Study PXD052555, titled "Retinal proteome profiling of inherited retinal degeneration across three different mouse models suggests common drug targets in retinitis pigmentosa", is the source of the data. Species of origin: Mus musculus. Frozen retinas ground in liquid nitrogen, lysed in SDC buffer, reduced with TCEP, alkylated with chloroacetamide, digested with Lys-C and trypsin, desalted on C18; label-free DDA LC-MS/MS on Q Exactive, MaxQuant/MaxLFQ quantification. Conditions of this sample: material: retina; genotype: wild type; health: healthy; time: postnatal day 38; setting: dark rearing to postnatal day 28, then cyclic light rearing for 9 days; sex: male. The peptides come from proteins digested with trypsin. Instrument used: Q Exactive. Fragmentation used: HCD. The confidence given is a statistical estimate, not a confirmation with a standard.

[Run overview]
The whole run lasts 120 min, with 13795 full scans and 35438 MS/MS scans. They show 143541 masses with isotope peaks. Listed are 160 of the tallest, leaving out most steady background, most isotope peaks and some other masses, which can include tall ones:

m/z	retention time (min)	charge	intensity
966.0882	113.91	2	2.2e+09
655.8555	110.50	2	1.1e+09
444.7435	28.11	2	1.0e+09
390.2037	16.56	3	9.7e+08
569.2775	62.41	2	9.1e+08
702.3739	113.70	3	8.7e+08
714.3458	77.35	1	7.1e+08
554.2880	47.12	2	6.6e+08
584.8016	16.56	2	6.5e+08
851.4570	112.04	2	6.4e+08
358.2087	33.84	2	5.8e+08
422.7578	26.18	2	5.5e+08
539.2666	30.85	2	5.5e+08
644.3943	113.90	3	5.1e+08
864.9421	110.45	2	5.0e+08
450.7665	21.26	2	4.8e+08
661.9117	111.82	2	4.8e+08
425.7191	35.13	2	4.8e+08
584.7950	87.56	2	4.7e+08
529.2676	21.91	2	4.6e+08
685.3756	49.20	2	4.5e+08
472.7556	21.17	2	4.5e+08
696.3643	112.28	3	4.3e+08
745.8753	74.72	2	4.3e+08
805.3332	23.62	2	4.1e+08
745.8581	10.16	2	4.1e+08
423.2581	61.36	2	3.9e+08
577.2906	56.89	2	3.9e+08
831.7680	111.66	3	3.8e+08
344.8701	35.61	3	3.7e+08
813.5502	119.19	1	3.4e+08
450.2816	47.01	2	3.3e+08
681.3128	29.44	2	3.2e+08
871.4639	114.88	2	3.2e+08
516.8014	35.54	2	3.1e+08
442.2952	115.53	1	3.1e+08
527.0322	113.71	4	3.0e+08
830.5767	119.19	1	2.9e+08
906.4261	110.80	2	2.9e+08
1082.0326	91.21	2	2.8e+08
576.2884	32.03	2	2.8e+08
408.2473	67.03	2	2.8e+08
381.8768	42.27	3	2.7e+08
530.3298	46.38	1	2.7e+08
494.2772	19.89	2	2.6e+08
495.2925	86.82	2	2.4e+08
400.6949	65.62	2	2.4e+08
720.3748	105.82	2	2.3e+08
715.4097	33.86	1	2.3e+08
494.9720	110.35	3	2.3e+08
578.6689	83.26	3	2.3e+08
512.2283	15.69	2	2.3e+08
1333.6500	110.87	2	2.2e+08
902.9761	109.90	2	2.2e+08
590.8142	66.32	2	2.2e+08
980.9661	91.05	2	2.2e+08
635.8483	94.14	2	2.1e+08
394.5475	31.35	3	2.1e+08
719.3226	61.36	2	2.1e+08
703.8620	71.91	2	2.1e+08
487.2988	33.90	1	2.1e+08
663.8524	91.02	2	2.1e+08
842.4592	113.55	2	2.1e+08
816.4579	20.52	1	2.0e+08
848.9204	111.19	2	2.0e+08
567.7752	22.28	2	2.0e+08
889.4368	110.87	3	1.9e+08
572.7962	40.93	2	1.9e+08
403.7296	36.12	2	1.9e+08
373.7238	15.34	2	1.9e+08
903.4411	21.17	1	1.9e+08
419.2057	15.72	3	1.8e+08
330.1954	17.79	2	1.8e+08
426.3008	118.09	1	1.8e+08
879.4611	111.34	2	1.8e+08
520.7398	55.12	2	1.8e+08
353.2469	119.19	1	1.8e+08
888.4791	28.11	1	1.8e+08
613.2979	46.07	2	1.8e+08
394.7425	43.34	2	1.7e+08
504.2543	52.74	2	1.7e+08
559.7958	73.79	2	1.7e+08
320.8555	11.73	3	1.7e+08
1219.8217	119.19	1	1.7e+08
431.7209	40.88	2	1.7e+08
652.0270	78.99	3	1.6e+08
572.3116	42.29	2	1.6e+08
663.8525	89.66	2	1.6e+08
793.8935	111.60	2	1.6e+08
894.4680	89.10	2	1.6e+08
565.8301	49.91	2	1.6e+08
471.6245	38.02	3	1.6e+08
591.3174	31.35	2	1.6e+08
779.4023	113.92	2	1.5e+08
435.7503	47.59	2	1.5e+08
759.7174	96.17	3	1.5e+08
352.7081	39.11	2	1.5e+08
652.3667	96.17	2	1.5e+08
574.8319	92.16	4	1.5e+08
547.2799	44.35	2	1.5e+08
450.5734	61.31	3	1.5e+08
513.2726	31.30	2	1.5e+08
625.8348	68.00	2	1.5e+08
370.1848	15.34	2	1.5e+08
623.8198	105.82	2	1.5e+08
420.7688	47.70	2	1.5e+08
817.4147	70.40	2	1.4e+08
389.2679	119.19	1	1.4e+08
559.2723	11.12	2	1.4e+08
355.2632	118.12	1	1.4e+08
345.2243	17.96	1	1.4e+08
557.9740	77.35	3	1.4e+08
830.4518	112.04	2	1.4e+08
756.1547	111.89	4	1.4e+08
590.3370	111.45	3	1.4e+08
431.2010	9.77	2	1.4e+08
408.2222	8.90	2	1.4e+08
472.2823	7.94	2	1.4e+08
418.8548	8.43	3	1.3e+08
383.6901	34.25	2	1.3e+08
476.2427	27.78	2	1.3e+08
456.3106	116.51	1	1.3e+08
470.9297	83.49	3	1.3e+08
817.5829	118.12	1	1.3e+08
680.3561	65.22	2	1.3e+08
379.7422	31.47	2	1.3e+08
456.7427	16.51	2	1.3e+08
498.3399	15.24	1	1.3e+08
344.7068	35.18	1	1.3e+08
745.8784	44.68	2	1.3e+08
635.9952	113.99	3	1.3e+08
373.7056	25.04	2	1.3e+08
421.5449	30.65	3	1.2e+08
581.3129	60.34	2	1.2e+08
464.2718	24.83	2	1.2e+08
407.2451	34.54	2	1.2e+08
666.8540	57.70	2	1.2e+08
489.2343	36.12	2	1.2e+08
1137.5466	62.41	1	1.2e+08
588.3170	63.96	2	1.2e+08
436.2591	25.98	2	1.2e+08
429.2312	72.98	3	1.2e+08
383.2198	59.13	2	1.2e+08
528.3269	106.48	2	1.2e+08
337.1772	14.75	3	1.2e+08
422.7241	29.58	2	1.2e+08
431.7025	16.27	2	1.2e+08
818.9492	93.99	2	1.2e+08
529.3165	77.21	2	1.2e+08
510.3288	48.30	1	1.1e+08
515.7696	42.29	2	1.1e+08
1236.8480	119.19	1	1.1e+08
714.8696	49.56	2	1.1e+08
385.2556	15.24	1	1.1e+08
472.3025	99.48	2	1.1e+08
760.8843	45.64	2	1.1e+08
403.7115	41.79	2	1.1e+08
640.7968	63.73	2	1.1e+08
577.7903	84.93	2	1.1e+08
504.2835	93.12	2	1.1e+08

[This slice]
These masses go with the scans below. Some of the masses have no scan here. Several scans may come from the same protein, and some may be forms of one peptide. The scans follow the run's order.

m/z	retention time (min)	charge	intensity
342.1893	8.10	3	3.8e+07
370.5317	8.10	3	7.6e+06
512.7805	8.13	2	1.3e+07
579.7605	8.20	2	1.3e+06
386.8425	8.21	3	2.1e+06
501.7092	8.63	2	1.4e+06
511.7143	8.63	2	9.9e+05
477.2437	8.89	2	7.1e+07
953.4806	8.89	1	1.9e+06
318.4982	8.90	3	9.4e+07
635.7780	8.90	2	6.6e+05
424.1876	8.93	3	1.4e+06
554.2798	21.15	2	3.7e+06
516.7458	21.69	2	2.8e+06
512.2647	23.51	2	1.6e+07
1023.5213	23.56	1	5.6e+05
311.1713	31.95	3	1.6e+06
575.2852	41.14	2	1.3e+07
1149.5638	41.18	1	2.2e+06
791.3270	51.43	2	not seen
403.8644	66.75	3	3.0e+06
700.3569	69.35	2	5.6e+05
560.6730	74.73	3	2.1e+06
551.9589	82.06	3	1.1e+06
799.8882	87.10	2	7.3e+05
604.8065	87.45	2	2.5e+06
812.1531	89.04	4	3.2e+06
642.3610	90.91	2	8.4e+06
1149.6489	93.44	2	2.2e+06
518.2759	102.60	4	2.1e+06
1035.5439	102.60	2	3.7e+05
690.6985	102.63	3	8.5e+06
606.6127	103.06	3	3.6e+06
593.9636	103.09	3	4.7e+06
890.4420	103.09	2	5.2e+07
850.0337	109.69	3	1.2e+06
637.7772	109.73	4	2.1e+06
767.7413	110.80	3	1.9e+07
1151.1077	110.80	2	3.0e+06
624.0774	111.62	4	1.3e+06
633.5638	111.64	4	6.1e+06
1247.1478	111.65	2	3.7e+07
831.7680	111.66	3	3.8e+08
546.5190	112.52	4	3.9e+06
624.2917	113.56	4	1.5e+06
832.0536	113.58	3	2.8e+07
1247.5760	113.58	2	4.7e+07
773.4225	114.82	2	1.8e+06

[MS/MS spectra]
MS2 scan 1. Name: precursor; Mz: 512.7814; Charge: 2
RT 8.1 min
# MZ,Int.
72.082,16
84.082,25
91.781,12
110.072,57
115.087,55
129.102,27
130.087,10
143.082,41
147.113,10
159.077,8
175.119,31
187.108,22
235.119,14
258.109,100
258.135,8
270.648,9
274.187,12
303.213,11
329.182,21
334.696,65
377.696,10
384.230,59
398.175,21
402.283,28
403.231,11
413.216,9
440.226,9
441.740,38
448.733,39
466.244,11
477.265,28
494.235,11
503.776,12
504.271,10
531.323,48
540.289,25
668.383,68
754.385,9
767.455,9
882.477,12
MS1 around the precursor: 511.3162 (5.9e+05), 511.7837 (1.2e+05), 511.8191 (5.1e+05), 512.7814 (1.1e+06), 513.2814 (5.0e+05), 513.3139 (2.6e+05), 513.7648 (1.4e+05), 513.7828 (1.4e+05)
Likeliest peptide: AADVHEVRK
Confidence: firm
Protein: Pyruvate kinase PKM (Pkm, P52480)
Ion assignments: 72.08 (immonium V); 84.08 (immonium K-NH3); 110.07 (immonium H); 115.09 (a2); 129.10 (y1-H2O); 130.09 (y1-NH3); 143.08 (b2); 147.11 (y1); 258.11 (b3); 303.21 (y2); 334.70 (y5++); 384.23 (y6++); 402.28 (y3); 441.74 (y7++); 466.24 (a5); 477.27 (y8++); 494.24 (b5); 503.78 (parent-H2O++); 504.27 (parent-NH3++); 531.32 (y4); 668.38 (y5); 767.46 (y6); 882.48 (y7)

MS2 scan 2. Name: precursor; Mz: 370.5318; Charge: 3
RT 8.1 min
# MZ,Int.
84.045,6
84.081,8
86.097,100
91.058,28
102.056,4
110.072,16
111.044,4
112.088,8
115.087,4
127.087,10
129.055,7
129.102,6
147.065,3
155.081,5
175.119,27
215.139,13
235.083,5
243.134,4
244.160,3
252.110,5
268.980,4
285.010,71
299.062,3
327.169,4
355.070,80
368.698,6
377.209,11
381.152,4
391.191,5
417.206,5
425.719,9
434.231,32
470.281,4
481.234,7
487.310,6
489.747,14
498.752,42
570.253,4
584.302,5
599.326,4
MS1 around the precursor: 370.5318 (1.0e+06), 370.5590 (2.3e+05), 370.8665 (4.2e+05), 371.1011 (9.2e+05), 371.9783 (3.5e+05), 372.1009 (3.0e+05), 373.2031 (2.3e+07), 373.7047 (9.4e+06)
Likeliest peptide: IENHEGVRR
Confidence: firm
Protein: Pyruvate kinase PKM (Pkm, P52480)
Ion assignments: 84.05 (immonium E-H2O); 86.10 (immonium L/I); 102.06 (immonium E); 110.07 (immonium H); 112.09 (immonium R-NH3); 175.12 (y1); 215.14 (a2); 243.13 (b2); 244.16 (y4++); 252.11 (NH internal); 368.70 (y6-NH3++); 377.21 (y6++); 381.15 (ENH internal); 425.72 (y7-NH3++); 434.23 (y7++); 470.28 (y4-NH3); 487.31 (y4); 489.75 (y8-H2O++); 498.75 (y8++); 599.33 (y5-NH3)

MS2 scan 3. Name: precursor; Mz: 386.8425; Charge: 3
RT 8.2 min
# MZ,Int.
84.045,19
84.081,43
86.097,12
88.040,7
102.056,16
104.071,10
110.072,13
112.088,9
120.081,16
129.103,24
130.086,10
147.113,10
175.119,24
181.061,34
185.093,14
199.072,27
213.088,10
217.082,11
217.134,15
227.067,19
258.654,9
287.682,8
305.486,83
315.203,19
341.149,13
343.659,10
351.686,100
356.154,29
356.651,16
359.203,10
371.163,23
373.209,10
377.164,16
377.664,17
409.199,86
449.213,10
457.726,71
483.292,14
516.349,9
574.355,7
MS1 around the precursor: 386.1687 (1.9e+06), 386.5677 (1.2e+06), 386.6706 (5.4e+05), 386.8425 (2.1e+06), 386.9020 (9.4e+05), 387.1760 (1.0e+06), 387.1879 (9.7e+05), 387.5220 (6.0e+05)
Likeliest peptide: EDPDGENARR
Confidence: firm
Protein: Myelin expression factor 2 (Myef2, Q8C854)
Ion assignments: 84.05 (immonium E-H2O); 88.04 (immonium D); 102.06 (a1); 112.09 (immonium R-NH3); 175.12 (y1); 217.08 (a2); 227.07 (b2-H2O); 258.65 (y4++); 305.49 (y8+++); 351.69 (y6++); 409.20 (y7++); 449.21 (y8-NH3++); 457.73 (y8++)

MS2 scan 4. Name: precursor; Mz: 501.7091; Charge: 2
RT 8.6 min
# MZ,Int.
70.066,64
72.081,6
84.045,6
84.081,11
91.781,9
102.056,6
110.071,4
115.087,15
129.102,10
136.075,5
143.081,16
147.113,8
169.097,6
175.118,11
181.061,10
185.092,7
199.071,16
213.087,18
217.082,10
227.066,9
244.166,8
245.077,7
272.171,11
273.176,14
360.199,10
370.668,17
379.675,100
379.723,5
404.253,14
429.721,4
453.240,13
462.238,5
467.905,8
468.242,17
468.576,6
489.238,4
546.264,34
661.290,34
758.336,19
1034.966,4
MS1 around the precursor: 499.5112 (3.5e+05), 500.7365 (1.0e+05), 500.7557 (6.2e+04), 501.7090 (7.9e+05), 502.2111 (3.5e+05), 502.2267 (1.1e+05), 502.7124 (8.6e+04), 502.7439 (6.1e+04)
Likeliest peptide: EDPDGENAR
Confidence: firm
Protein: Myelin expression factor 2 (Myef2, Q8C854)
Ion assignments: 70.07 (immonium P); 84.05 (immonium E-H2O); 102.06 (a1); 175.12 (y1); 185.09 (DP-CO internal); 213.09 (DP internal); 217.08 (a2); 227.07 (b2-H2O); 245.08 (b2); 360.20 (y3); 370.67 (y7-H2O++); 379.68 (y7++); 489.24 (y4); 546.26 (y5); 661.29 (y6); 758.34 (y7)

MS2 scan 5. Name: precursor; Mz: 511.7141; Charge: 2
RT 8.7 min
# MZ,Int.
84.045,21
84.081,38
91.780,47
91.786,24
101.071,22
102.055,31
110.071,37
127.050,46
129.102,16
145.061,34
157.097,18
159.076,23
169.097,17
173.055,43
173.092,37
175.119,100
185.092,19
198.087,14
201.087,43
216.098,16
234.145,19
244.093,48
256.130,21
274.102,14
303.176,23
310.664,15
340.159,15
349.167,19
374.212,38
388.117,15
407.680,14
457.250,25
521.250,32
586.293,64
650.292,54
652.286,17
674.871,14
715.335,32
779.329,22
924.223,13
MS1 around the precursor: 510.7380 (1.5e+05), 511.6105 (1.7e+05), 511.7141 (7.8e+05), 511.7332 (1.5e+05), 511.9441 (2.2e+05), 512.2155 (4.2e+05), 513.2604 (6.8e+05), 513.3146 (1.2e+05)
Likeliest peptide: GDAEEM[+15.9949]AQR
Confidence: firm
Protein: Band 4.1-like protein 2 (Epb41l2, O70318)
Ion assignments: 84.05 (immonium E-H2O); 101.07 (immonium Q); 102.06 (immonium E); 145.06 (a2); 173.06 (b2); 175.12 (y1); 216.10 (a3); 244.09 (b3); 303.18 (y2); 374.21 (y3); 457.25 (y4-CH4SO); 521.25 (y4); 586.29 (y5-CH4SO); 650.29 (y5); 715.34 (y6-CH4SO); 779.33 (y6)

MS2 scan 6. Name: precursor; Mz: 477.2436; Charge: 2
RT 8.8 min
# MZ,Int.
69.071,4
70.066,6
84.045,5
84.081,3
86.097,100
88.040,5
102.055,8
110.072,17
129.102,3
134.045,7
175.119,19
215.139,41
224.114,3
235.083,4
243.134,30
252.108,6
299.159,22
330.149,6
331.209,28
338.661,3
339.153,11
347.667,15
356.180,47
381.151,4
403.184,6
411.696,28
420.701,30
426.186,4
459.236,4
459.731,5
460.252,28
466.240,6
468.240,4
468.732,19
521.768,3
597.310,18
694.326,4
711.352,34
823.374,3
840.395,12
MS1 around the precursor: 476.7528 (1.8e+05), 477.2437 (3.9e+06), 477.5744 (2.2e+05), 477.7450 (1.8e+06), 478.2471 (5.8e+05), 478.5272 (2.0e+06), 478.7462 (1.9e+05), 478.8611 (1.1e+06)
Relative to scan 2, the neutral mass is about 156.10 Da lighter. Recurring here: that scan's b2 and y1. Shifted by that mass, divided by the ion's charge: that scan's y4 to 331.21 (y3 here), y6++ to 299.16 (y5++ here), y7++ to 356.18 (y6++ here), y8++ to 420.70 (y7++ here).
Likeliest peptide: IENHEGVR
Confidence: firm
Protein: Pyruvate kinase PKM (Pkm, P52480)
Ion assignments: 84.05 (immonium E-H2O); 86.10 (immonium L/I); 102.06 (immonium E); 110.07 (immonium H); 175.12 (y1); 215.14 (a2); 224.11 (NH-CO internal); 243.13 (b2); 252.11 (NH internal); 299.16 (y5++); 331.21 (y3); 347.67 (y6-NH3++); 356.18 (y6++); 381.15 (ENH internal); 411.70 (y7-H2O++); 420.70 (y7++); 460.25 (y4); 468.24 (parent-H2O++); 468.73 (parent-NH3++); 597.31 (y5); 694.33 (y6-NH3); 711.35 (y6); 823.37 (y7-NH3); 840.40 (y7)

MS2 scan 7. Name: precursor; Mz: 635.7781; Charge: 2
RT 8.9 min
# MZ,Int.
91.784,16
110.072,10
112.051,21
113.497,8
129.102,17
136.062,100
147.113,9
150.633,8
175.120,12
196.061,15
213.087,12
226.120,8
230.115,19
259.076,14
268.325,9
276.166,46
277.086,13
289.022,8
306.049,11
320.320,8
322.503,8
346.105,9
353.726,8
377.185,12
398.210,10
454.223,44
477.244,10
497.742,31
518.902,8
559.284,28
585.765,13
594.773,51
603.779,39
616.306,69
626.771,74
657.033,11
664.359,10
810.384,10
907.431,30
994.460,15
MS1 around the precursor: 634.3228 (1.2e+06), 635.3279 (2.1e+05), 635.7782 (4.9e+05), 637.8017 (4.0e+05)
Likeliest peptide: EM[+15.9949]SPGHGPGETR
Confidence: firm
Protein: Band 4.1-like protein 2 (Epb41l2, O70318)
Ion assignments: 110.07 (immonium H); 175.12 (y1); 213.09 (b2-CH4SO); 259.08 (b2-H2O); 276.17 (y2); 277.09 (b2); 346.11 (b3-H2O); 377.19 (y7++); 454.22 (y9++); 497.74 (y10++); 559.28 (y5); 603.78 (parent-CH4SO++); 616.31 (y6); 626.77 (parent-H2O++); 810.38 (y8); 907.43 (y9); 994.46 (y10)

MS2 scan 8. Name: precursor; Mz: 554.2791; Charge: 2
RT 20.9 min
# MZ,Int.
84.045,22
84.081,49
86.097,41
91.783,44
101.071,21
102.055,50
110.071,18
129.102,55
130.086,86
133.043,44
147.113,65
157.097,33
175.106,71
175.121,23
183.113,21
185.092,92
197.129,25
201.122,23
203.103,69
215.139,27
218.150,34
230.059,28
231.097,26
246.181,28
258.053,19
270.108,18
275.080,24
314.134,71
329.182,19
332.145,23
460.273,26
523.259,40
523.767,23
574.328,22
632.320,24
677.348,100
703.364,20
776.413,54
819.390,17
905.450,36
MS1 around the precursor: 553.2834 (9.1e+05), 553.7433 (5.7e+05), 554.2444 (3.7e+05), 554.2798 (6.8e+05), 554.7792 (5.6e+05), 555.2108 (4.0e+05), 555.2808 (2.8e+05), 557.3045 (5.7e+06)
Likeliest peptide: TTEVGSASEVK
Confidence: firm
Protein: Band 4.1-like protein 2 (Epb41l2, O70318)
Ion assignments: 84.05 (immonium E-H2O); 84.08 (immonium K-NH3); 102.06 (immonium E); 129.10 (y1-H2O); 130.09 (y1-NH3); 147.11 (y1); 157.10 (VG internal); 175.11 (a2); 185.09 (b2-H2O); 203.10 (b2); 231.10 (TE internal); 246.18 (y2); 314.13 (b3-H2O); 332.15 (b3); 677.35 (y7); 776.41 (y8); 905.45 (y9)

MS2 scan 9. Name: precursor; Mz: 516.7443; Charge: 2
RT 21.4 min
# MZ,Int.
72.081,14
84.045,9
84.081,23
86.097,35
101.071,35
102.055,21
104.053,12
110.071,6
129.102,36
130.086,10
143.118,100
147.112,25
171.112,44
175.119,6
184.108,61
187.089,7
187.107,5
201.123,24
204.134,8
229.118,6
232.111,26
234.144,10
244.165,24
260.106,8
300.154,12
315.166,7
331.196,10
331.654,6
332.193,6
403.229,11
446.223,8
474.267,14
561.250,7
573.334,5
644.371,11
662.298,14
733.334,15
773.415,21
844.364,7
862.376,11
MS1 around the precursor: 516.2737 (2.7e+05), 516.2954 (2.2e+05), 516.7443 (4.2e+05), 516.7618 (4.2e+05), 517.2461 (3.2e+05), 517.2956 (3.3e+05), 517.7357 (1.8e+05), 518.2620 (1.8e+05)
Likeliest peptide: GLEATDDSPK
Confidence: firm
Protein: Alanine--tRNA ligase, cytoplasmic (Aars1, Q8BGQ7)
Ion assignments: 84.05 (immonium E-H2O); 84.08 (immonium K-NH3); 86.10 (immonium L/I); 102.06 (immonium E); 129.10 (y1-H2O); 130.09 (y1-NH3); 143.12 (a2); 147.11 (y1); 171.11 (b2); 244.17 (y2); 300.15 (b3); 331.20 (y3); 331.65 (y6++); 446.22 (y4); 561.25 (y5); 662.30 (y6); 733.33 (y7); 844.36 (y8-H2O); 862.38 (y8)

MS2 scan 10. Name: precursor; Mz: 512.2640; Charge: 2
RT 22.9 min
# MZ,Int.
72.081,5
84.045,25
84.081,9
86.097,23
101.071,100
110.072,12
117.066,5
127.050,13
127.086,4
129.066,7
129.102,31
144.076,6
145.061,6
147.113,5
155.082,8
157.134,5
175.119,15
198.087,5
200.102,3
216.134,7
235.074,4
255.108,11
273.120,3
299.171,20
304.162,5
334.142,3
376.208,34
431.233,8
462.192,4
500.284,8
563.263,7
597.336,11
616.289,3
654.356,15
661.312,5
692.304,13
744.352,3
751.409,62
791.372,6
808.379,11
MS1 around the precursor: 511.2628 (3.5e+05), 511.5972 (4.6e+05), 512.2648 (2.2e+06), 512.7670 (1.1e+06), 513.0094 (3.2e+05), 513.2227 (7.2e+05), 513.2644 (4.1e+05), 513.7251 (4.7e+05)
Likeliest peptide: GSQPGPPVER
Confidence: firm
Protein: Band 4.1-like protein 2 (Epb41l2, O70318)
Ion assignments: 72.08 (immonium V); 84.05 (immonium E-H2O); 101.07 (immonium Q); 117.07 (a2); 127.05 (b2-H2O); 127.09 (PG-CO internal); 145.06 (b2); 155.08 (PG internal); 175.12 (y1); 255.11 (b3-H2O); 273.12 (b3); 299.17 (y5++); 304.16 (y2); 376.21 (y7++); 431.23 (y8-H2O++); 500.28 (y4); 597.34 (y5); 654.36 (y6); 751.41 (y7)

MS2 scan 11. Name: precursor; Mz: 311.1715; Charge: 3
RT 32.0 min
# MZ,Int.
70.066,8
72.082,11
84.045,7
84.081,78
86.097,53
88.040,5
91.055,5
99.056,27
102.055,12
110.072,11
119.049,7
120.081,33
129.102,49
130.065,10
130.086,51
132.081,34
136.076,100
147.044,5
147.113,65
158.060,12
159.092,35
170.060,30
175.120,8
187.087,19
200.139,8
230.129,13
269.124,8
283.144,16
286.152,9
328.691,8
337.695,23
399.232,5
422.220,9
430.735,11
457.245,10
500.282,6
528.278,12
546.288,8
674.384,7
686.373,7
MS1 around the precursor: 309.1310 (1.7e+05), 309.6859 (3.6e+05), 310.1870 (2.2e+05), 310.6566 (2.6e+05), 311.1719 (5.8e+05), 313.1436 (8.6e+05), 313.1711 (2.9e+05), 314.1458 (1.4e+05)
Likeliest peptide: AWERLEK
Confidence: firm
Protein: Spectrin beta chain, non-erythrocytic 1 (Sptbn1, Q62261)
Ion assignments: 84.05 (immonium E-H2O); 84.08 (immonium K-NH3); 86.10 (immonium L/I); 102.06 (immonium E); 129.10 (y1-H2O); 130.09 (y1-NH3); 147.11 (y1); 159.09 (immonium W); 230.13 (a2); 328.69 (y5-H2O++); 337.70 (y5++); 399.23 (ERL internal); 422.22 (y6-NH3++); 430.74 (y6++); 528.28 (ERLE internal); 674.38 (y5)

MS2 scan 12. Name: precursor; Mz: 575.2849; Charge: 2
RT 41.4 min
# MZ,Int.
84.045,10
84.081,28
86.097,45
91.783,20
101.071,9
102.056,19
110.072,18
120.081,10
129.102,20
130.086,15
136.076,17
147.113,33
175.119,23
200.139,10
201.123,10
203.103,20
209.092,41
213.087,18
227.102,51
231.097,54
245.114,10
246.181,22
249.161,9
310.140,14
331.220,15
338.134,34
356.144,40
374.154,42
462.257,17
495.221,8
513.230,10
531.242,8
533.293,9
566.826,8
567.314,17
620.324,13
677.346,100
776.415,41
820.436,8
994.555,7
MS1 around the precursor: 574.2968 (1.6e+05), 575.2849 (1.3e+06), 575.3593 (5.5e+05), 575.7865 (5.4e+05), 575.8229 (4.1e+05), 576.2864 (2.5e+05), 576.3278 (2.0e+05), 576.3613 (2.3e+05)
Against scan 8, the neutral mass is about 42.01 Da heavier. The peaks in common include that scan's y1, y2, y7 and y8. Shifted by that mass: scan 8's b2 to 245.11, b3 to 374.15.
Likeliest peptide: [+42.0106]-TTEVGSASEVK
Confidence: firm
Protein: Band 4.1-like protein 2 (Epb41l2, O70318)
Ion assignments: 84.05 (immonium E-H2O); 84.08 (immonium K-NH3); 102.06 (immonium E); 129.10 (y1-H2O); 130.09 (y1-NH3); 147.11 (y1); 203.10 (TE-CO internal); 213.09 (TE-H2O internal); 227.10 (b2-H2O); 231.10 (TE internal); 245.11 (b2); 246.18 (y2); 356.14 (b3-H2O); 374.15 (b3); 462.26 (y4); 533.29 (y5); 620.32 (y6); 677.35 (y7); 776.42 (y8)

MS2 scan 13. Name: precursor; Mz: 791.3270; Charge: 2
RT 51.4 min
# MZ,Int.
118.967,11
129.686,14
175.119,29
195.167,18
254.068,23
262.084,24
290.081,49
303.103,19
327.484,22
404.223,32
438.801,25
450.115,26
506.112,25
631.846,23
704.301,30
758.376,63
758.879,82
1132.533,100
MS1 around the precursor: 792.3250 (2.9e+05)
Likeliest peptide: C[+57.0215]EC[+57.0215]PNGMTLDATGR
Confidence: good
Protein: Fibrillin-1 (Fbn1, Q61554)
Ion assignments: 175.12 (y1); 262.08 (a2); 290.08 (b2); 404.22 (y4); 450.12 (b3); 1132.53 (y11)

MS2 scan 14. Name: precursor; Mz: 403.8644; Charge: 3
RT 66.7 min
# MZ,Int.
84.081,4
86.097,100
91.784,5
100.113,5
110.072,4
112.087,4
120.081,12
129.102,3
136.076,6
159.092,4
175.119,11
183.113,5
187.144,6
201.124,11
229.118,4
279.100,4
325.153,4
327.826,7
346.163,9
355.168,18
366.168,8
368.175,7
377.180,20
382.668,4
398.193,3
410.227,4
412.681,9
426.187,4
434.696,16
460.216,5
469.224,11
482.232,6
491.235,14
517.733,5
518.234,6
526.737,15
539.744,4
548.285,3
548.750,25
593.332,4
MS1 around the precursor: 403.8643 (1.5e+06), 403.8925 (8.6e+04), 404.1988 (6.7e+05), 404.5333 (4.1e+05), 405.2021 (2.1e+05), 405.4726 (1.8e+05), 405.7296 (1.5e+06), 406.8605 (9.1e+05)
Likeliest peptide: none found

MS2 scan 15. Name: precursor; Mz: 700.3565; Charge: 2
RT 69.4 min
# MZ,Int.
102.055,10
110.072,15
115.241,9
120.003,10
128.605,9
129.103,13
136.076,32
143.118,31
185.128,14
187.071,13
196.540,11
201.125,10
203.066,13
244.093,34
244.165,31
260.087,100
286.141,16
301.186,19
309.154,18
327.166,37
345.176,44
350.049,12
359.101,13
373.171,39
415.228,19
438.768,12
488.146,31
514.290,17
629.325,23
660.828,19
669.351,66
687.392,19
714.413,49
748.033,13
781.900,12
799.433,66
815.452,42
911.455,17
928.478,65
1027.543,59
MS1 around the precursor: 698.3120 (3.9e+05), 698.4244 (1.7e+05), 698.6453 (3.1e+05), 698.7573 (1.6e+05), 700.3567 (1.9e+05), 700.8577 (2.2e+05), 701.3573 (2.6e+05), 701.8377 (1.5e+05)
Likeliest peptide: SDGIVEGIDVNGPK
Confidence: firm
Protein: UBX domain-containing protein 7 (Ubxn7, Q6P5G6)
Ion assignments: 102.06 (immonium E); 129.10 (y1-H2O); 187.07 (EG internal); 203.07 (b2); 244.17 (y2); 260.09 (b3); 286.14 (DGI internal); 301.19 (y3); 345.18 (a4); 373.17 (b4); 415.23 (y4); 514.29 (y5); 629.33 (y6); 799.43 (y8); 911.46 (y9-NH3); 928.48 (y9); 1027.54 (y10)

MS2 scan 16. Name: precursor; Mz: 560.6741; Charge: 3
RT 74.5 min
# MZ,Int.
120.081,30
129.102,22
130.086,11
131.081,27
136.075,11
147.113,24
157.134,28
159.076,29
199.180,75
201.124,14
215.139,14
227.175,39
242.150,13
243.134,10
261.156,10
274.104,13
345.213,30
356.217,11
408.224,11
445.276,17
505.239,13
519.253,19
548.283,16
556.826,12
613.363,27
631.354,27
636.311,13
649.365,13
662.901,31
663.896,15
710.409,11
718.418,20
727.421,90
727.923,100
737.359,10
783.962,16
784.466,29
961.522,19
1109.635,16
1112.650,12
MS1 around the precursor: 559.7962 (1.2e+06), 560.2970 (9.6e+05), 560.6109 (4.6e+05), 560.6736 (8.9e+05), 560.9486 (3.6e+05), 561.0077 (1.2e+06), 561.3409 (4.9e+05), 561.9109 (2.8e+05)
Likeliest peptide: LLEVLSGERLPKPTK
Confidence: firm
Protein: Spectrin beta chain, non-erythrocytic 1 (Sptbn1, Q62261)
Ion assignments: 129.10 (y1-H2O); 130.09 (y1-NH3); 147.11 (y1); 199.18 (a2); 201.12 (LS internal); 215.14 (LE-CO internal); 227.18 (b2); 243.13 (LE internal); 274.10 (SGE internal); 345.21 (y3); 356.22 (b3); 556.83 (y10++); 613.36 (y11++); 662.90 (y12++); 718.42 (y13-H2O++); 727.42 (y13++); 727.92 (y13++ M+1); 783.96 (y14++); 784.47 (y14++ M+1); 1112.65 (y10)

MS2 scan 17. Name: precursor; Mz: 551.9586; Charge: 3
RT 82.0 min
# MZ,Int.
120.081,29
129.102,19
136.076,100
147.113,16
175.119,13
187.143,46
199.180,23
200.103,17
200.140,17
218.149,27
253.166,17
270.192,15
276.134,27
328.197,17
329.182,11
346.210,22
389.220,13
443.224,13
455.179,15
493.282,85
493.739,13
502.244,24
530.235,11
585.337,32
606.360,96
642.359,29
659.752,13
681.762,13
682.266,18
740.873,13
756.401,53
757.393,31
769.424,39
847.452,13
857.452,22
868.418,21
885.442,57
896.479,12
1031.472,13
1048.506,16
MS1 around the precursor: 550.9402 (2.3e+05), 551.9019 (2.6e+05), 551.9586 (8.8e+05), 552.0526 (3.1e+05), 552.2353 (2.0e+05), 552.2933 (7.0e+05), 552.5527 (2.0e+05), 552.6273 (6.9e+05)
Likeliest peptide: LRLSDGNEYLFQAK
Confidence: firm
Protein: Spectrin beta chain, non-erythrocytic 1 (Sptbn1, Q62261)
Ion assignments: 120.08 (immonium F); 129.10 (y1-H2O); 136.08 (immonium Y); 147.11 (y1); 200.10 (QA internal); 200.14 (y2-H2O); 218.15 (y2); 253.17 (b2-NH3); 270.19 (b2); 276.13 (FQ internal); 328.20 (y3-H2O); 329.18 (y3-NH3); 346.21 (y3); 389.22 (LFQ internal); 443.22 (b8++); 493.28 (y4); 585.34 (b5); 606.36 (y5); 642.36 (b6); 756.40 (b7); 769.42 (y6); 857.45 (a8); 868.42 (b8-NH3); 885.44 (b8); 1031.47 (b9-NH3); 1048.51 (b9)

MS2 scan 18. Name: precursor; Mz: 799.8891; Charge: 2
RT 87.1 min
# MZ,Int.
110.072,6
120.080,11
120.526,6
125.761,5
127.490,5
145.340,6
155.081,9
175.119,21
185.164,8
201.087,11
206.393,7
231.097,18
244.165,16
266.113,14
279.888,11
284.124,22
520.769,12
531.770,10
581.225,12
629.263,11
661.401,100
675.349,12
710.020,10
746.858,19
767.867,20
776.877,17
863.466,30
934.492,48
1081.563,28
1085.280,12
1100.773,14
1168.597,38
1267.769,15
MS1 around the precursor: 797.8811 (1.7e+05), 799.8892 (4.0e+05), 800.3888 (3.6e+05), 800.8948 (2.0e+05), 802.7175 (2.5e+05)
Likeliest peptide: EATESFASDPILYR
Confidence: firm
Protein: Pyruvate kinase PKM (Pkm, P52480)
Ion assignments: 120.08 (immonium F); 175.12 (y1); 201.09 (b2); 231.10 (TE internal); 284.12 (b3-H2O); 661.40 (y5); 863.47 (y7); 934.49 (y8); 1081.56 (y9); 1168.60 (y10)

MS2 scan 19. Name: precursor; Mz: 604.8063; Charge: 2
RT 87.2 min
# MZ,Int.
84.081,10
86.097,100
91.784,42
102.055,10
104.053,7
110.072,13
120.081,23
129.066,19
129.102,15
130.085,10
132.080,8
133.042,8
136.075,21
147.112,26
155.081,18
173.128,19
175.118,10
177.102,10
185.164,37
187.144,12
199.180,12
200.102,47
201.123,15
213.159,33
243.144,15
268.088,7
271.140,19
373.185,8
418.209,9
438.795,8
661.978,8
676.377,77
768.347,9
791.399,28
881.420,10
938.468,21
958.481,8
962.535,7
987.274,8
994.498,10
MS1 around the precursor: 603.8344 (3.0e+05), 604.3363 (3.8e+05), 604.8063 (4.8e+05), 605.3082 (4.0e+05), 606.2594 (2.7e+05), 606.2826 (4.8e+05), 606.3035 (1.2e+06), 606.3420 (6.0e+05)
Likeliest peptide: AGAAFDPVSFAR
Confidence: firm
Protein: Synaptogyrin-3 (Syngr3, Q8R191)
Ion assignments: 120.08 (immonium F); 129.07 (b2); 175.12 (y1); 200.10 (b3); 243.14 (a4); 271.14 (b4); 418.21 (b5); 676.38 (y6); 791.40 (y7); 938.47 (y8)

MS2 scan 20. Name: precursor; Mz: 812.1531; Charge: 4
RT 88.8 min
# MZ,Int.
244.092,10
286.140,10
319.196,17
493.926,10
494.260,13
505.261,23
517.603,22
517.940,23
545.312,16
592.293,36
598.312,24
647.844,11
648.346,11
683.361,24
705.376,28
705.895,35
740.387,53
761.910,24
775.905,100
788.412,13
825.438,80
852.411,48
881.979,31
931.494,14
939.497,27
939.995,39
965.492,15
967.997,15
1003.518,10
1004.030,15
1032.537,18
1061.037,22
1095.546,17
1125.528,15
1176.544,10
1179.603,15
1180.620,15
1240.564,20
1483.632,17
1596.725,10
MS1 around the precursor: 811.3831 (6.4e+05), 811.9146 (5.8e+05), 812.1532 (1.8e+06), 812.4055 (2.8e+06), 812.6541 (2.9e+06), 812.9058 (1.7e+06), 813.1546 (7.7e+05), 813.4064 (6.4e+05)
Likeliest peptide: KPRPTRAEGSDVANAVLDGADC[+57.0215]IM[+15.9949]LSGETAK
Confidence: firm
Protein: Pyruvate kinase PKM (Pkm, P52480)
Ion assignments: 244.09 (DGA internal); 286.14 (DVA internal); 319.20 (y3); 493.93 (b14+++); 494.26 (b14+++ M+1); 505.26 (y5); 517.60 (b15+++); 517.94 (b15+++ M+1); 592.29 (y6); 598.31 (b11++); 647.84 (b12++); 648.35 (b12++ M+1); 683.36 (b13++); 705.38 (y7); 740.39 (b14++); 775.91 (b15++); 788.41 (y8-CH4SO); 825.44 (b16++); 852.41 (y8); 881.98 (b17++); 939.50 (b18++); 940.00 (b18++ M+1); 965.49 (y9); 968.00 (b19++); 1003.52 (b20++); 1061.04 (b21++); 1125.53 (y10); 1240.56 (y11); 1483.63 (y14); 1596.73 (y15)

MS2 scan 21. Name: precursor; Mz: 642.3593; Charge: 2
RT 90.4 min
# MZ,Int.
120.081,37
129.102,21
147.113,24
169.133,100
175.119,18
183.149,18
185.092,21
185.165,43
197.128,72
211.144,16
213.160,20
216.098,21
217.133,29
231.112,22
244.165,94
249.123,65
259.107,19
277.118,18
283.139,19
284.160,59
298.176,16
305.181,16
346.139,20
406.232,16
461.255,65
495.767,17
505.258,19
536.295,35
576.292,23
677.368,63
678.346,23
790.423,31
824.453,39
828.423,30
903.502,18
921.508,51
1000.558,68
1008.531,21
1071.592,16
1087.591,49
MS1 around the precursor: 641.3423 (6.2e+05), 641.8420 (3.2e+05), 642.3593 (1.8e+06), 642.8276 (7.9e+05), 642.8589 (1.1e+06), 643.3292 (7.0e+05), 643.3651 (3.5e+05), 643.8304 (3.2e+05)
Likeliest peptide: PVSPLLTAAGMAR
Confidence: firm
Protein: Creatine kinase U-type, mitochondrial (Ckmt1, P30275)
Ion assignments: 169.13 (a2); 175.12 (y1); 197.13 (b2); 284.16 (b3); 298.18 (SPL internal); 505.26 (y5); 576.29 (y6); 790.42 (y8); 903.50 (y9); 1000.56 (y10); 1087.59 (y11)

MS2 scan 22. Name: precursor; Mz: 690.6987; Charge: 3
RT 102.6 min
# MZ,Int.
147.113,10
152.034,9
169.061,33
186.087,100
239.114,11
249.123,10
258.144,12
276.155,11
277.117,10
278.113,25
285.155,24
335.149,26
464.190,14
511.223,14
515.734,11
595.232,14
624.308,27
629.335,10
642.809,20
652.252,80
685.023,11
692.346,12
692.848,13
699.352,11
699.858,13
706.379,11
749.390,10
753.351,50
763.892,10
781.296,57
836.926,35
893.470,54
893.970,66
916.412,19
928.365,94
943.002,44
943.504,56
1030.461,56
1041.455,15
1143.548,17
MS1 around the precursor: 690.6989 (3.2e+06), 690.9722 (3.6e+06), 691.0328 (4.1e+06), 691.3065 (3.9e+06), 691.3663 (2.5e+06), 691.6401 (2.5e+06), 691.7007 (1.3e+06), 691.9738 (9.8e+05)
Likeliest peptide: GQVLFDRVC[+57.0215]EHLNLLEK
Confidence: good
Protein: Band 4.1-like protein 2 (Epb41l2, O70318)
Ion assignments: 147.11 (y1); 169.06 (b2-NH3); 186.09 (b2); 258.14 (y2-H2O); 276.16 (y2); 285.16 (b3); 685.02 (parent-NH3+++); 836.93 (y13++); 893.47 (y14++); 893.97 (y14++ M+1); 943.00 (y15++); 943.50 (y15++ M+1)
Likely also present: THNSALEYNIFEGMEC[+57.0215]R (3+), giving 239.11 (b2); 335.15 (y2); 464.19 (y3); 511.22 (b5); 595.23 (y4); 624.31 (b6); 652.25 (y5); 753.35 (b7); 781.30 (y6); 916.41 (b8); 928.37 (y7); 1030.46 (b9); 1143.55 (b10)

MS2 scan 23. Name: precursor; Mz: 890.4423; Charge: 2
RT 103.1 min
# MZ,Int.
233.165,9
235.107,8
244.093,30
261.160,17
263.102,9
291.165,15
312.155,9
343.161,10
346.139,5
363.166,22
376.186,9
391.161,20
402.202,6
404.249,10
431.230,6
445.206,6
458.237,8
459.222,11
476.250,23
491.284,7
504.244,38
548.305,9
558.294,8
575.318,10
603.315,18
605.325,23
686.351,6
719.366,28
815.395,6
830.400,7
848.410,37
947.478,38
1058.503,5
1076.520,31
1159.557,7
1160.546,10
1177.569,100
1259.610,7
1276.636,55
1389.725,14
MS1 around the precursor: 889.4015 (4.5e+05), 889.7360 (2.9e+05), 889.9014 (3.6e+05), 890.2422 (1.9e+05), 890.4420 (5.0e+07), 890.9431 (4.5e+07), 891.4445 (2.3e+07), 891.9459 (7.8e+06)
Likeliest peptide: GADFLVTEVENGGSLGSK
Confidence: firm
Protein: Pyruvate kinase PKM (Pkm, P52480)
Ion assignments: 233.17 (FL-CO internal); 235.11 (DF-CO internal); 244.09 (b3); 261.16 (FL internal); 263.10 (DF internal); 291.17 (y3); 343.16 (VEN internal); 363.17 (a4); 376.19 (DFL internal); 391.16 (b4); 404.25 (y4); 476.25 (a5); 491.28 (y5); 504.24 (b5); 548.31 (y6); 575.32 (a6); 603.32 (b6); 605.33 (y7); 686.35 (b7-H2O); 719.37 (y8); 815.40 (b8-H2O); 830.40 (y9-H2O); 848.41 (y9); 947.48 (y10); 1058.50 (y11-H2O); 1076.52 (y11); 1159.56 (y12-H2O); 1160.55 (y12-NH3); 1177.57 (y12); 1259.61 (y13-NH3); 1276.64 (y13); 1389.73 (y14)

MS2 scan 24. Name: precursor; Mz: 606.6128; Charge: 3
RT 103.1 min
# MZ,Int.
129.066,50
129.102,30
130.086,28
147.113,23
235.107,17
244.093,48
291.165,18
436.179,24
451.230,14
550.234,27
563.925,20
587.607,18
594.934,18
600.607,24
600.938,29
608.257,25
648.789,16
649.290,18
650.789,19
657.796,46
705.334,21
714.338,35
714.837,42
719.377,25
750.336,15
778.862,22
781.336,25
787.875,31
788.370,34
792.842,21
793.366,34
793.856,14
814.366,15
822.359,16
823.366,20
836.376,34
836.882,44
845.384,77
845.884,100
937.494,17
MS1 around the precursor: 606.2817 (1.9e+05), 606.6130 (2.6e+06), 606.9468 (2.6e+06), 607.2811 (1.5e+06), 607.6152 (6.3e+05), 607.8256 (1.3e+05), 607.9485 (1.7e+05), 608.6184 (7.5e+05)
Likeliest peptide: GADFLVTEVENGGSLGSK plus a calcium ion in place of two protons (+37.947 Da), site not determined
Confidence: tentative
Protein: Pyruvate kinase PKM (Pkm, P52480), if the peptide is right
Ion assignments: 129.07 (b2); 129.10 (y1-H2O); 130.09 (y1-NH3); 147.11 (y1); 244.09 (b3); 291.17 (y3); 563.93 (y16+++); 587.61 (y17+++); 600.61 (parent-H2O+++); 600.94 (parent-NH3+++); 608.26 (y12++); 648.79 (y13-H2O++); 649.29 (y13-NH3++); 657.80 (y13++); 705.33 (y14-H2O++); 714.34 (y14++); 714.84 (y14++ M+1); 778.86 (y15-H2O++); 787.88 (y15++); 788.37 (y15++ M+1); 836.38 (y16-H2O++); 836.88 (y16-H2O++ M+1); 845.38 (y16++); 845.88 (y16++ M+1)

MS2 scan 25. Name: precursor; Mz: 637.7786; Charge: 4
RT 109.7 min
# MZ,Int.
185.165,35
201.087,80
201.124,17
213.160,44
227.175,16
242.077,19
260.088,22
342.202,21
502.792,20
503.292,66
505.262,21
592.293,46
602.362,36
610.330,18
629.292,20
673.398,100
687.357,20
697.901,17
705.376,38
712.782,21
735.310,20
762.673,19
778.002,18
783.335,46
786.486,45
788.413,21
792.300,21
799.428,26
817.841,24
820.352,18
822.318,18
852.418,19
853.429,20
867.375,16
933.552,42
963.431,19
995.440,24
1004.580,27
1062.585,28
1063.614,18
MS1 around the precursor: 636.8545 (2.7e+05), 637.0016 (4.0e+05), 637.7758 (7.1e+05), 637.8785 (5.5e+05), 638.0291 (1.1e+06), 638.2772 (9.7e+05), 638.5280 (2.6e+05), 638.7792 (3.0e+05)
Likeliest peptide: AEGSDVANAVLDGADC[+57.0215]IM[+15.9949]LSGETAK with a potassium ion in place of a proton (+37.956 Da); the site is not settled
Confidence: tentative
Protein: Pyruvate kinase PKM (Pkm, P52480), if the peptide is right
Ion assignments: 201.09 (b2); 201.12 (y2-NH3); 242.08 (GSD-H2O internal); 260.09 (GSD internal); 505.26 (y5); 592.29 (y6); 705.38 (y7); 788.41 (y8-CH4SO); 817.84 (y15++); 852.42 (y8); 853.43 (y8 M+1); 867.38 (y16++); 963.43 (y19-CH4SO++); 995.44 (y19++)

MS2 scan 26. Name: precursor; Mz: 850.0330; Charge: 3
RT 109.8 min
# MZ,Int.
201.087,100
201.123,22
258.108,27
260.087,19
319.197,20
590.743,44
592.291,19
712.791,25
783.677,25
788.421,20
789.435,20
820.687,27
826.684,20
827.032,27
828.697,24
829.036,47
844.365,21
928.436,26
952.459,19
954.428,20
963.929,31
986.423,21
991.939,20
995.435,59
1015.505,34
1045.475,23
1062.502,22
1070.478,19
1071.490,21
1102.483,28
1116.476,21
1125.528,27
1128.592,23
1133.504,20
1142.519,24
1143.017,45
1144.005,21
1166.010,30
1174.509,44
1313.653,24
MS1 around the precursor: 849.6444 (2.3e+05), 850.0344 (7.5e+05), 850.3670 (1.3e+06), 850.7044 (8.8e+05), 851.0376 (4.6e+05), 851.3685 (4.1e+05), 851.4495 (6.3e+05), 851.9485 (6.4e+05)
Likeliest peptide: AEGSDVANAVLDGADC[+57.0215]IM[+15.9949]LSGETAK with a calcium ion in place of two protons (+37.947 Da) (unlocalised)
Confidence: tentative
Protein: Pyruvate kinase PKM (Pkm, P52480), if the peptide is right
Ion assignments: 201.09 (b2); 201.12 (y2-NH3); 258.11 (b3); 260.09 (GSD internal); 319.20 (y3); 592.29 (y6); 828.70 (parent-CH4SO+++); 829.04 (parent-CH4SO+++ M+1); 844.37 (parent-NH3+++); 986.42 (y19-H2O++); 995.44 (y19++); 1070.48 (y21-CH4SO++); 1102.48 (y21++); 1125.53 (y10); 1142.52 (b12); 1174.51 (y23++)

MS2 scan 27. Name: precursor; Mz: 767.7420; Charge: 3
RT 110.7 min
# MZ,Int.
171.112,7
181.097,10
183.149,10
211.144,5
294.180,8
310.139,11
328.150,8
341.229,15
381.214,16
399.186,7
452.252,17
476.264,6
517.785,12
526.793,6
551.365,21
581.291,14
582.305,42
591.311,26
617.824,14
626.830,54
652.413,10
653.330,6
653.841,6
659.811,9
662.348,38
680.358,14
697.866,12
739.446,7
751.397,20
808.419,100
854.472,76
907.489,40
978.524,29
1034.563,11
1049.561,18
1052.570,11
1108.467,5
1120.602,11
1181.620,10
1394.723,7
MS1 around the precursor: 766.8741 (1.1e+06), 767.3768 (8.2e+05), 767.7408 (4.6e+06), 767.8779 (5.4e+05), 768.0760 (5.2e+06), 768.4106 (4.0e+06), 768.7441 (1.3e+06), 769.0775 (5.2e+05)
Likeliest peptide: RLAPITSDPTEAAAVGAVEASFK
Confidence: firm
Protein: Pyruvate kinase PKM (Pkm, P52480)
Ion assignments: 171.11 (AV internal); 183.15 (PI-CO internal); 211.14 (PI internal); 294.18 (y2); 310.14 (PTE-H2O internal); 328.15 (PTE internal); 341.23 (b3); 381.21 (y3); 399.19 (PTEA internal); 452.25 (y4); 476.26 (b9++); 517.79 (b10-H2O++); 526.79 (b10++); 551.37 (b5); 581.29 (y5); 582.31 (b11-H2O++); 591.31 (b11++); 617.82 (b12-H2O++); 626.83 (b12++); 652.41 (b6); 653.84 (b13-NH3++); 662.35 (b13++); 680.36 (y6); 697.87 (b14++); 739.45 (b7); 751.40 (y7); 808.42 (y8); 854.47 (b8); 907.49 (y9); 978.52 (y10); 1034.56 (b10-H2O); 1049.56 (y11); 1052.57 (b10); 1120.60 (y12); 1181.62 (b11); 1394.72 (b14)

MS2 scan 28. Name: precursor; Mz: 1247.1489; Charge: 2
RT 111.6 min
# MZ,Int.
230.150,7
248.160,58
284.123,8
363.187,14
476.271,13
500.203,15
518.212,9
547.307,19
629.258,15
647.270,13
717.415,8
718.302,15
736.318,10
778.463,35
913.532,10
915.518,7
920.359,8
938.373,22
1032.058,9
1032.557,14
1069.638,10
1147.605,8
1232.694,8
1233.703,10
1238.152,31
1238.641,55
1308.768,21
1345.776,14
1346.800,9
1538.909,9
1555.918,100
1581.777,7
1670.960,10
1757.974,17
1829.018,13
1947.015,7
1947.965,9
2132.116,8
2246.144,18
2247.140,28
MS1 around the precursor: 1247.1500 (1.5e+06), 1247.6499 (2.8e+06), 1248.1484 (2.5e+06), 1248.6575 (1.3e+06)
Relative to scan 18, the neutral mass is about 894.52 Da heavier. Moved by the same mass: that scan's y1 to 1069.64 (y10 here), y5 to 1555.92 (y14 here), y7 to 1757.97 (y16 here), y8 to 1829.02 (y17 here).
Likeliest peptide: EATESFASDPILYRPVAVALDTK
Confidence: firm
Protein: Pyruvate kinase PKM (Pkm, P52480)
Ion assignments: 230.15 (y2-H2O); 248.16 (y2); 284.12 (b3-H2O); 363.19 (y3); 476.27 (y4); 500.20 (b5-H2O); 518.21 (b5); 547.31 (y5); 647.27 (b6-H2O); 717.42 (y7); 718.30 (b7-H2O); 736.32 (b7); 778.46 (y14++); 913.53 (y9); 920.36 (b9-H2O); 938.37 (b9); 1032.06 (y19++); 1032.56 (y19++ M+1); 1069.64 (y10); 1232.69 (y11); 1233.70 (y11 M+1); 1238.15 (parent-H2O++); 1238.64 (parent-NH3++); 1345.78 (y12); 1538.91 (y14-NH3); 1555.92 (y14); 1670.96 (y15); 1757.97 (y16); 1829.02 (y17); 1947.02 (b18); 2246.14 (b21); 2247.14 (b21 M+1)

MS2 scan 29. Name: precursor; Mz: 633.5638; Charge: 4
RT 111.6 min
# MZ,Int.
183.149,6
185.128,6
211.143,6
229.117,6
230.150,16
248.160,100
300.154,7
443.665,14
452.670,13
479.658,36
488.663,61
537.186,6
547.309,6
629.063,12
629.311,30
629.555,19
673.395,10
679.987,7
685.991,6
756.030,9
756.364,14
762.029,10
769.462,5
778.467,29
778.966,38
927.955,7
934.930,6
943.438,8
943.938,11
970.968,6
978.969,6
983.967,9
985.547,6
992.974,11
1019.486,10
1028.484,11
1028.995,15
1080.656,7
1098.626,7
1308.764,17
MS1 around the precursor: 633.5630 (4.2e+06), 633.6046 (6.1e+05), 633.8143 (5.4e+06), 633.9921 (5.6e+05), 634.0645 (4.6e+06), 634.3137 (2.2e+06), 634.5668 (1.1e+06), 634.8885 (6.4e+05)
Likeliest peptide: EATESFASDPILYRPVAVALDTK with a calcium ion in place of two protons (+37.947 Da); the site is not settled
Confidence: tentative
Protein: Pyruvate kinase PKM (Pkm, P52480), if the peptide is right
Ion assignments: 183.15 (PI-CO internal); 185.13 (AL internal); 211.14 (PI internal); 229.12 (LD internal); 230.15 (y2-H2O); 248.16 (y2); 300.15 (ALD internal); 547.31 (y5); 629.06 (parent-H2O++++); 629.31 (parent-NH3++++); 673.40 (y12++); 769.46 (y14-H2O++); 778.47 (y14++); 778.97 (y14++ M+1); 934.93 (b17-NH3++); 943.44 (b17++); 943.94 (b17++ M+1); 983.97 (b18-H2O++); 992.97 (b18++); 1019.49 (b19-H2O++); 1028.48 (b19++); 1029.00 (b19++ M+1)

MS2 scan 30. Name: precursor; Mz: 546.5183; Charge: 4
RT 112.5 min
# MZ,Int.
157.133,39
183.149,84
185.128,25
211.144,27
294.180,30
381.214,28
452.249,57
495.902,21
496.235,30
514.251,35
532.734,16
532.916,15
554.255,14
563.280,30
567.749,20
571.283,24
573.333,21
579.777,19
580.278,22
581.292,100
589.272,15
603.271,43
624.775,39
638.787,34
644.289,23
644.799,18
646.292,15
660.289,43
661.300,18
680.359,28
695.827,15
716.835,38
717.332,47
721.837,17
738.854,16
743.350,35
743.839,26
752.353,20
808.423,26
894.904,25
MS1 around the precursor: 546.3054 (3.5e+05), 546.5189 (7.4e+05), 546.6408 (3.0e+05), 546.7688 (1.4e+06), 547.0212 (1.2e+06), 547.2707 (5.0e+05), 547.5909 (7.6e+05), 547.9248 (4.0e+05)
Likeliest peptide: LAPITSDPTEAAAVGAVEASFK with a calcium ion in place of two protons (+37.947 Da); the site is not settled
Confidence: tentative
Protein: Pyruvate kinase PKM (Pkm, P52480), if the peptide is right
Ion assignments: 157.13 (a2); 185.13 (b2); 294.18 (y2); 381.21 (y3); 452.25 (y4); 514.25 (PITSD internal); 563.28 (y5-H2O); 581.29 (y5); 644.29 (y13++); 680.36 (y6); 743.35 (y15++); 808.42 (y8); 894.90 (y18++)

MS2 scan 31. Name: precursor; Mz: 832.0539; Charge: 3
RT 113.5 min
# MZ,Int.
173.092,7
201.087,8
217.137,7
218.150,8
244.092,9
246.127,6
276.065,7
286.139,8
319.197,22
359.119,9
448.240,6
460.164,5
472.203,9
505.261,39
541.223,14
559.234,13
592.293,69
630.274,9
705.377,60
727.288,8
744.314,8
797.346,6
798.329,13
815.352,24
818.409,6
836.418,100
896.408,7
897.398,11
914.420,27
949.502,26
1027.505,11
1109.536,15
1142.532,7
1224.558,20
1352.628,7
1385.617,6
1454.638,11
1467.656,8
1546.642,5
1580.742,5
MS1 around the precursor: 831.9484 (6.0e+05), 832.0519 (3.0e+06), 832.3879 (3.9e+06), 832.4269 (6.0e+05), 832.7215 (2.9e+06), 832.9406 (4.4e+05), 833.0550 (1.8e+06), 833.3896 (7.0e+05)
Relative to scan 20, this peptide measures about 751.44 Da lighter. Recurring here: that scan's y3, y5, y6 and y7.
Likeliest peptide: AEGSDVANAVLDGADC[+57.0215]IMLSGETAK
Confidence: firm
Protein: Pyruvate kinase PKM (Pkm, P52480)
Ion assignments: 173.09 (a2); 201.09 (b2); 218.15 (y2); 244.09 (DGA internal); 276.07 (DC[+57.0215] internal); 286.14 (DVA internal); 319.20 (y3); 359.12 (DGAD internal); 448.24 (y4); 460.16 (b5); 505.26 (y5); 541.22 (b6-H2O); 559.23 (b6); 592.29 (y6); 630.27 (b7); 705.38 (y7); 727.29 (b8-NH3); 744.31 (b8); 797.35 (b9-H2O); 798.33 (b9-NH3); 815.35 (b9); 818.41 (y8-H2O); 836.42 (y8); 896.41 (b10-H2O); 897.40 (b10-NH3); 914.42 (b10); 949.50 (y9); 1027.51 (b11); 1109.54 (y10); 1142.53 (b12); 1224.56 (y11); 1352.63 (y13); 1385.62 (b15); 1467.66 (y14); 1580.74 (y15)

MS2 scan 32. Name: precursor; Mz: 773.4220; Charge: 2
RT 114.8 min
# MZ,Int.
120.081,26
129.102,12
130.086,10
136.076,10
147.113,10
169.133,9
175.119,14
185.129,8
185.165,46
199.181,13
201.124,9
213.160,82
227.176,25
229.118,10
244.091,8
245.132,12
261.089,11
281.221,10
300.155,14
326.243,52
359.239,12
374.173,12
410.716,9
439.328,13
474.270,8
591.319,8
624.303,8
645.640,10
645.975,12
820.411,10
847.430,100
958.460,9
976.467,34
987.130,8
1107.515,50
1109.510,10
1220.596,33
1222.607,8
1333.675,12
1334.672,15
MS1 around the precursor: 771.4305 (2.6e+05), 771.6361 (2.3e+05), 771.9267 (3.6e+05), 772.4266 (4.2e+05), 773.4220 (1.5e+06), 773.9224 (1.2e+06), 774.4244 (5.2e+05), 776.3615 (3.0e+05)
Likeliest peptide: LVILMEPFEDALR
Confidence: firm
Protein: Long-chain-fatty-acid--CoA ligase 6 (Acsl6, Q91WC3)
Ion assignments: 120.08 (immonium F); 175.12 (y1); 185.13 (AL internal); 185.17 (a2); 199.18 (IL-CO internal); 213.16 (b2); 227.18 (IL internal); 245.13 (LM internal); 261.09 (ME internal); 300.16 (DAL internal); 326.24 (b3); 359.24 (y3); 374.17 (LME internal); 439.33 (b4); 474.27 (y4); 847.43 (y7); 958.46 (y8-H2O); 976.47 (y8); 1107.52 (y9); 1220.60 (y10); 1333.68 (y11); 1334.67 (y11 M+1)

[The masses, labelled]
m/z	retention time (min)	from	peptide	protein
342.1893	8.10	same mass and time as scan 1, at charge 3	AADVHEVRK	Pkm
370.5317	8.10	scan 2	IENHEGVRR	Pkm
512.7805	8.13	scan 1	AADVHEVRK	Pkm
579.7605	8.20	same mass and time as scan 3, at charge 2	EDPDGENARR	Myef2
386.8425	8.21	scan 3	EDPDGENARR	Myef2
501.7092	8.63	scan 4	EDPDGENAR	Myef2
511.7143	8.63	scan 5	GDAEEM[+15.9949]AQR	Epb41l2
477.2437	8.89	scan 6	IENHEGVR	Pkm
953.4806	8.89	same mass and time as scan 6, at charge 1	IENHEGVR	Pkm
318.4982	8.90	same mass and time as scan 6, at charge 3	IENHEGVR	Pkm
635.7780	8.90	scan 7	EM[+15.9949]SPGHGPGETR	Epb41l2
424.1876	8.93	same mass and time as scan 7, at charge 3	EM[+15.9949]SPGHGPGETR	Epb41l2
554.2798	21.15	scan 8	TTEVGSASEVK	Epb41l2
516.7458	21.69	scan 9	GLEATDDSPK	Aars1
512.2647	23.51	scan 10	GSQPGPPVER	Epb41l2
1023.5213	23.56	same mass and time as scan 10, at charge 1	GSQPGPPVER	Epb41l2
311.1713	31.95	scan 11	AWERLEK	Sptbn1
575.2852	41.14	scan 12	[+42.0106]-TTEVGSASEVK	Epb41l2
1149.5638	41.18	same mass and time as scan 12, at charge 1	[+42.0106]-TTEVGSASEVK	Epb41l2
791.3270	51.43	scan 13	C[+57.0215]EC[+57.0215]PNGMTLDATGR	Fbn1
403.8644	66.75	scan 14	no label	-
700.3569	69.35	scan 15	SDGIVEGIDVNGPK	Ubxn7
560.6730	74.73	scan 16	LLEVLSGERLPKPTK	Sptbn1
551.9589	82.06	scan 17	LRLSDGNEYLFQAK	Sptbn1
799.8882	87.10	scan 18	EATESFASDPILYR	Pkm
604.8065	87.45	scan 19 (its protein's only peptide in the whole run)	AGAAFDPVSFAR	Syngr3 (rests on one peptide)
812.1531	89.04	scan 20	KPRPTRAEGSDVANAVLDGADC[+57.0215]IM[+15.9949]LSGETAK	Pkm
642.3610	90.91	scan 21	PVSPLLTAAGMAR	Ckmt1
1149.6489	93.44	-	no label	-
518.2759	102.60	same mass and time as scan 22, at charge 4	GQVLFDRVC[+57.0215]EHLNLLEK	Epb41l2
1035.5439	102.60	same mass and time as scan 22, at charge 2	GQVLFDRVC[+57.0215]EHLNLLEK	Epb41l2
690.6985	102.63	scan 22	GQVLFDRVC[+57.0215]EHLNLLEK	Epb41l2
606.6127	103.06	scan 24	GADFLVTEVENGGSLGSK, carrying a calcium ion in place of two protons (+37.947 Da) at an undetermined site (only a guess)	Pkm, if the peptide is right
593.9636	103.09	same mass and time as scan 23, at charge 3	GADFLVTEVENGGSLGSK	Pkm
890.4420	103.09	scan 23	GADFLVTEVENGGSLGSK	Pkm
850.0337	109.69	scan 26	AEGSDVANAVLDGADC[+57.0215]IM[+15.9949]LSGETAK with a calcium ion in place of two protons (+37.947 Da) (unlocalised) (only a guess)	Pkm, if the peptide is right
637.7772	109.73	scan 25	AEGSDVANAVLDGADC[+57.0215]IM[+15.9949]LSGETAK + a potassium ion in place of a proton (+37.956 Da) (site open) (only a guess)	Pkm, if the peptide is right
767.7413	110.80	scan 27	RLAPITSDPTEAAAVGAVEASFK	Pkm
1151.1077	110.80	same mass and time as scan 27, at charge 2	RLAPITSDPTEAAAVGAVEASFK	Pkm
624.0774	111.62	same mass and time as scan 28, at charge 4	EATESFASDPILYRPVAVALDTK	Pkm
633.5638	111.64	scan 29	EATESFASDPILYRPVAVALDTK with a calcium ion in place of two protons (+37.947 Da); the site is not settled (only a guess)	Pkm, if the peptide is right
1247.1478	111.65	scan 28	EATESFASDPILYRPVAVALDTK	Pkm
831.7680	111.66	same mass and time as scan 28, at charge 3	EATESFASDPILYRPVAVALDTK	Pkm
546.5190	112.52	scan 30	LAPITSDPTEAAAVGAVEASFK, carrying a calcium ion in place of two protons (+37.947 Da) at an undetermined site (only a guess)	Pkm, if the peptide is right
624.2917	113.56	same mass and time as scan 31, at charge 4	AEGSDVANAVLDGADC[+57.0215]IMLSGETAK	Pkm
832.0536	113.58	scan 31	AEGSDVANAVLDGADC[+57.0215]IMLSGETAK	Pkm
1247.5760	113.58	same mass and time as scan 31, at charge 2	AEGSDVANAVLDGADC[+57.0215]IMLSGETAK	Pkm
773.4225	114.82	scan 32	LVILMEPFEDALR	Acsl6

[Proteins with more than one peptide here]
- Scans 1, 2, 6, 18, 20, 23, 27, 28 and 31: 9 peptides of Pyruvate kinase PKM (Pkm, P52480). These scans cover residues 93-115, 189-206, 248-256, 271-279, 337-367 and 400-422 of its 531 residues. Scans 24, 25, 26, 29 and 30 may belong here too.
- Scans 3 and 4: 2 peptides of Myelin expression factor 2 (Myef2, Q8C854). These scans cover residues 166-175 of its 591 residues.
- Scans 5, 7, 8, 10, 12 and 22: 5 peptides of Band 4.1-like protein 2 (Epb41l2, O70318). These scans cover residues 2-12, 45-54, 126-134, 233-249 and 696-707 of its 988 residues.
- Scans 11, 16 and 17: 3 peptides of Spectrin beta chain, non-erythrocytic 1 (Sptbn1, Q62261). These scans cover residues 91-105, 395-401 and 2276-2289 of its 2363 residues.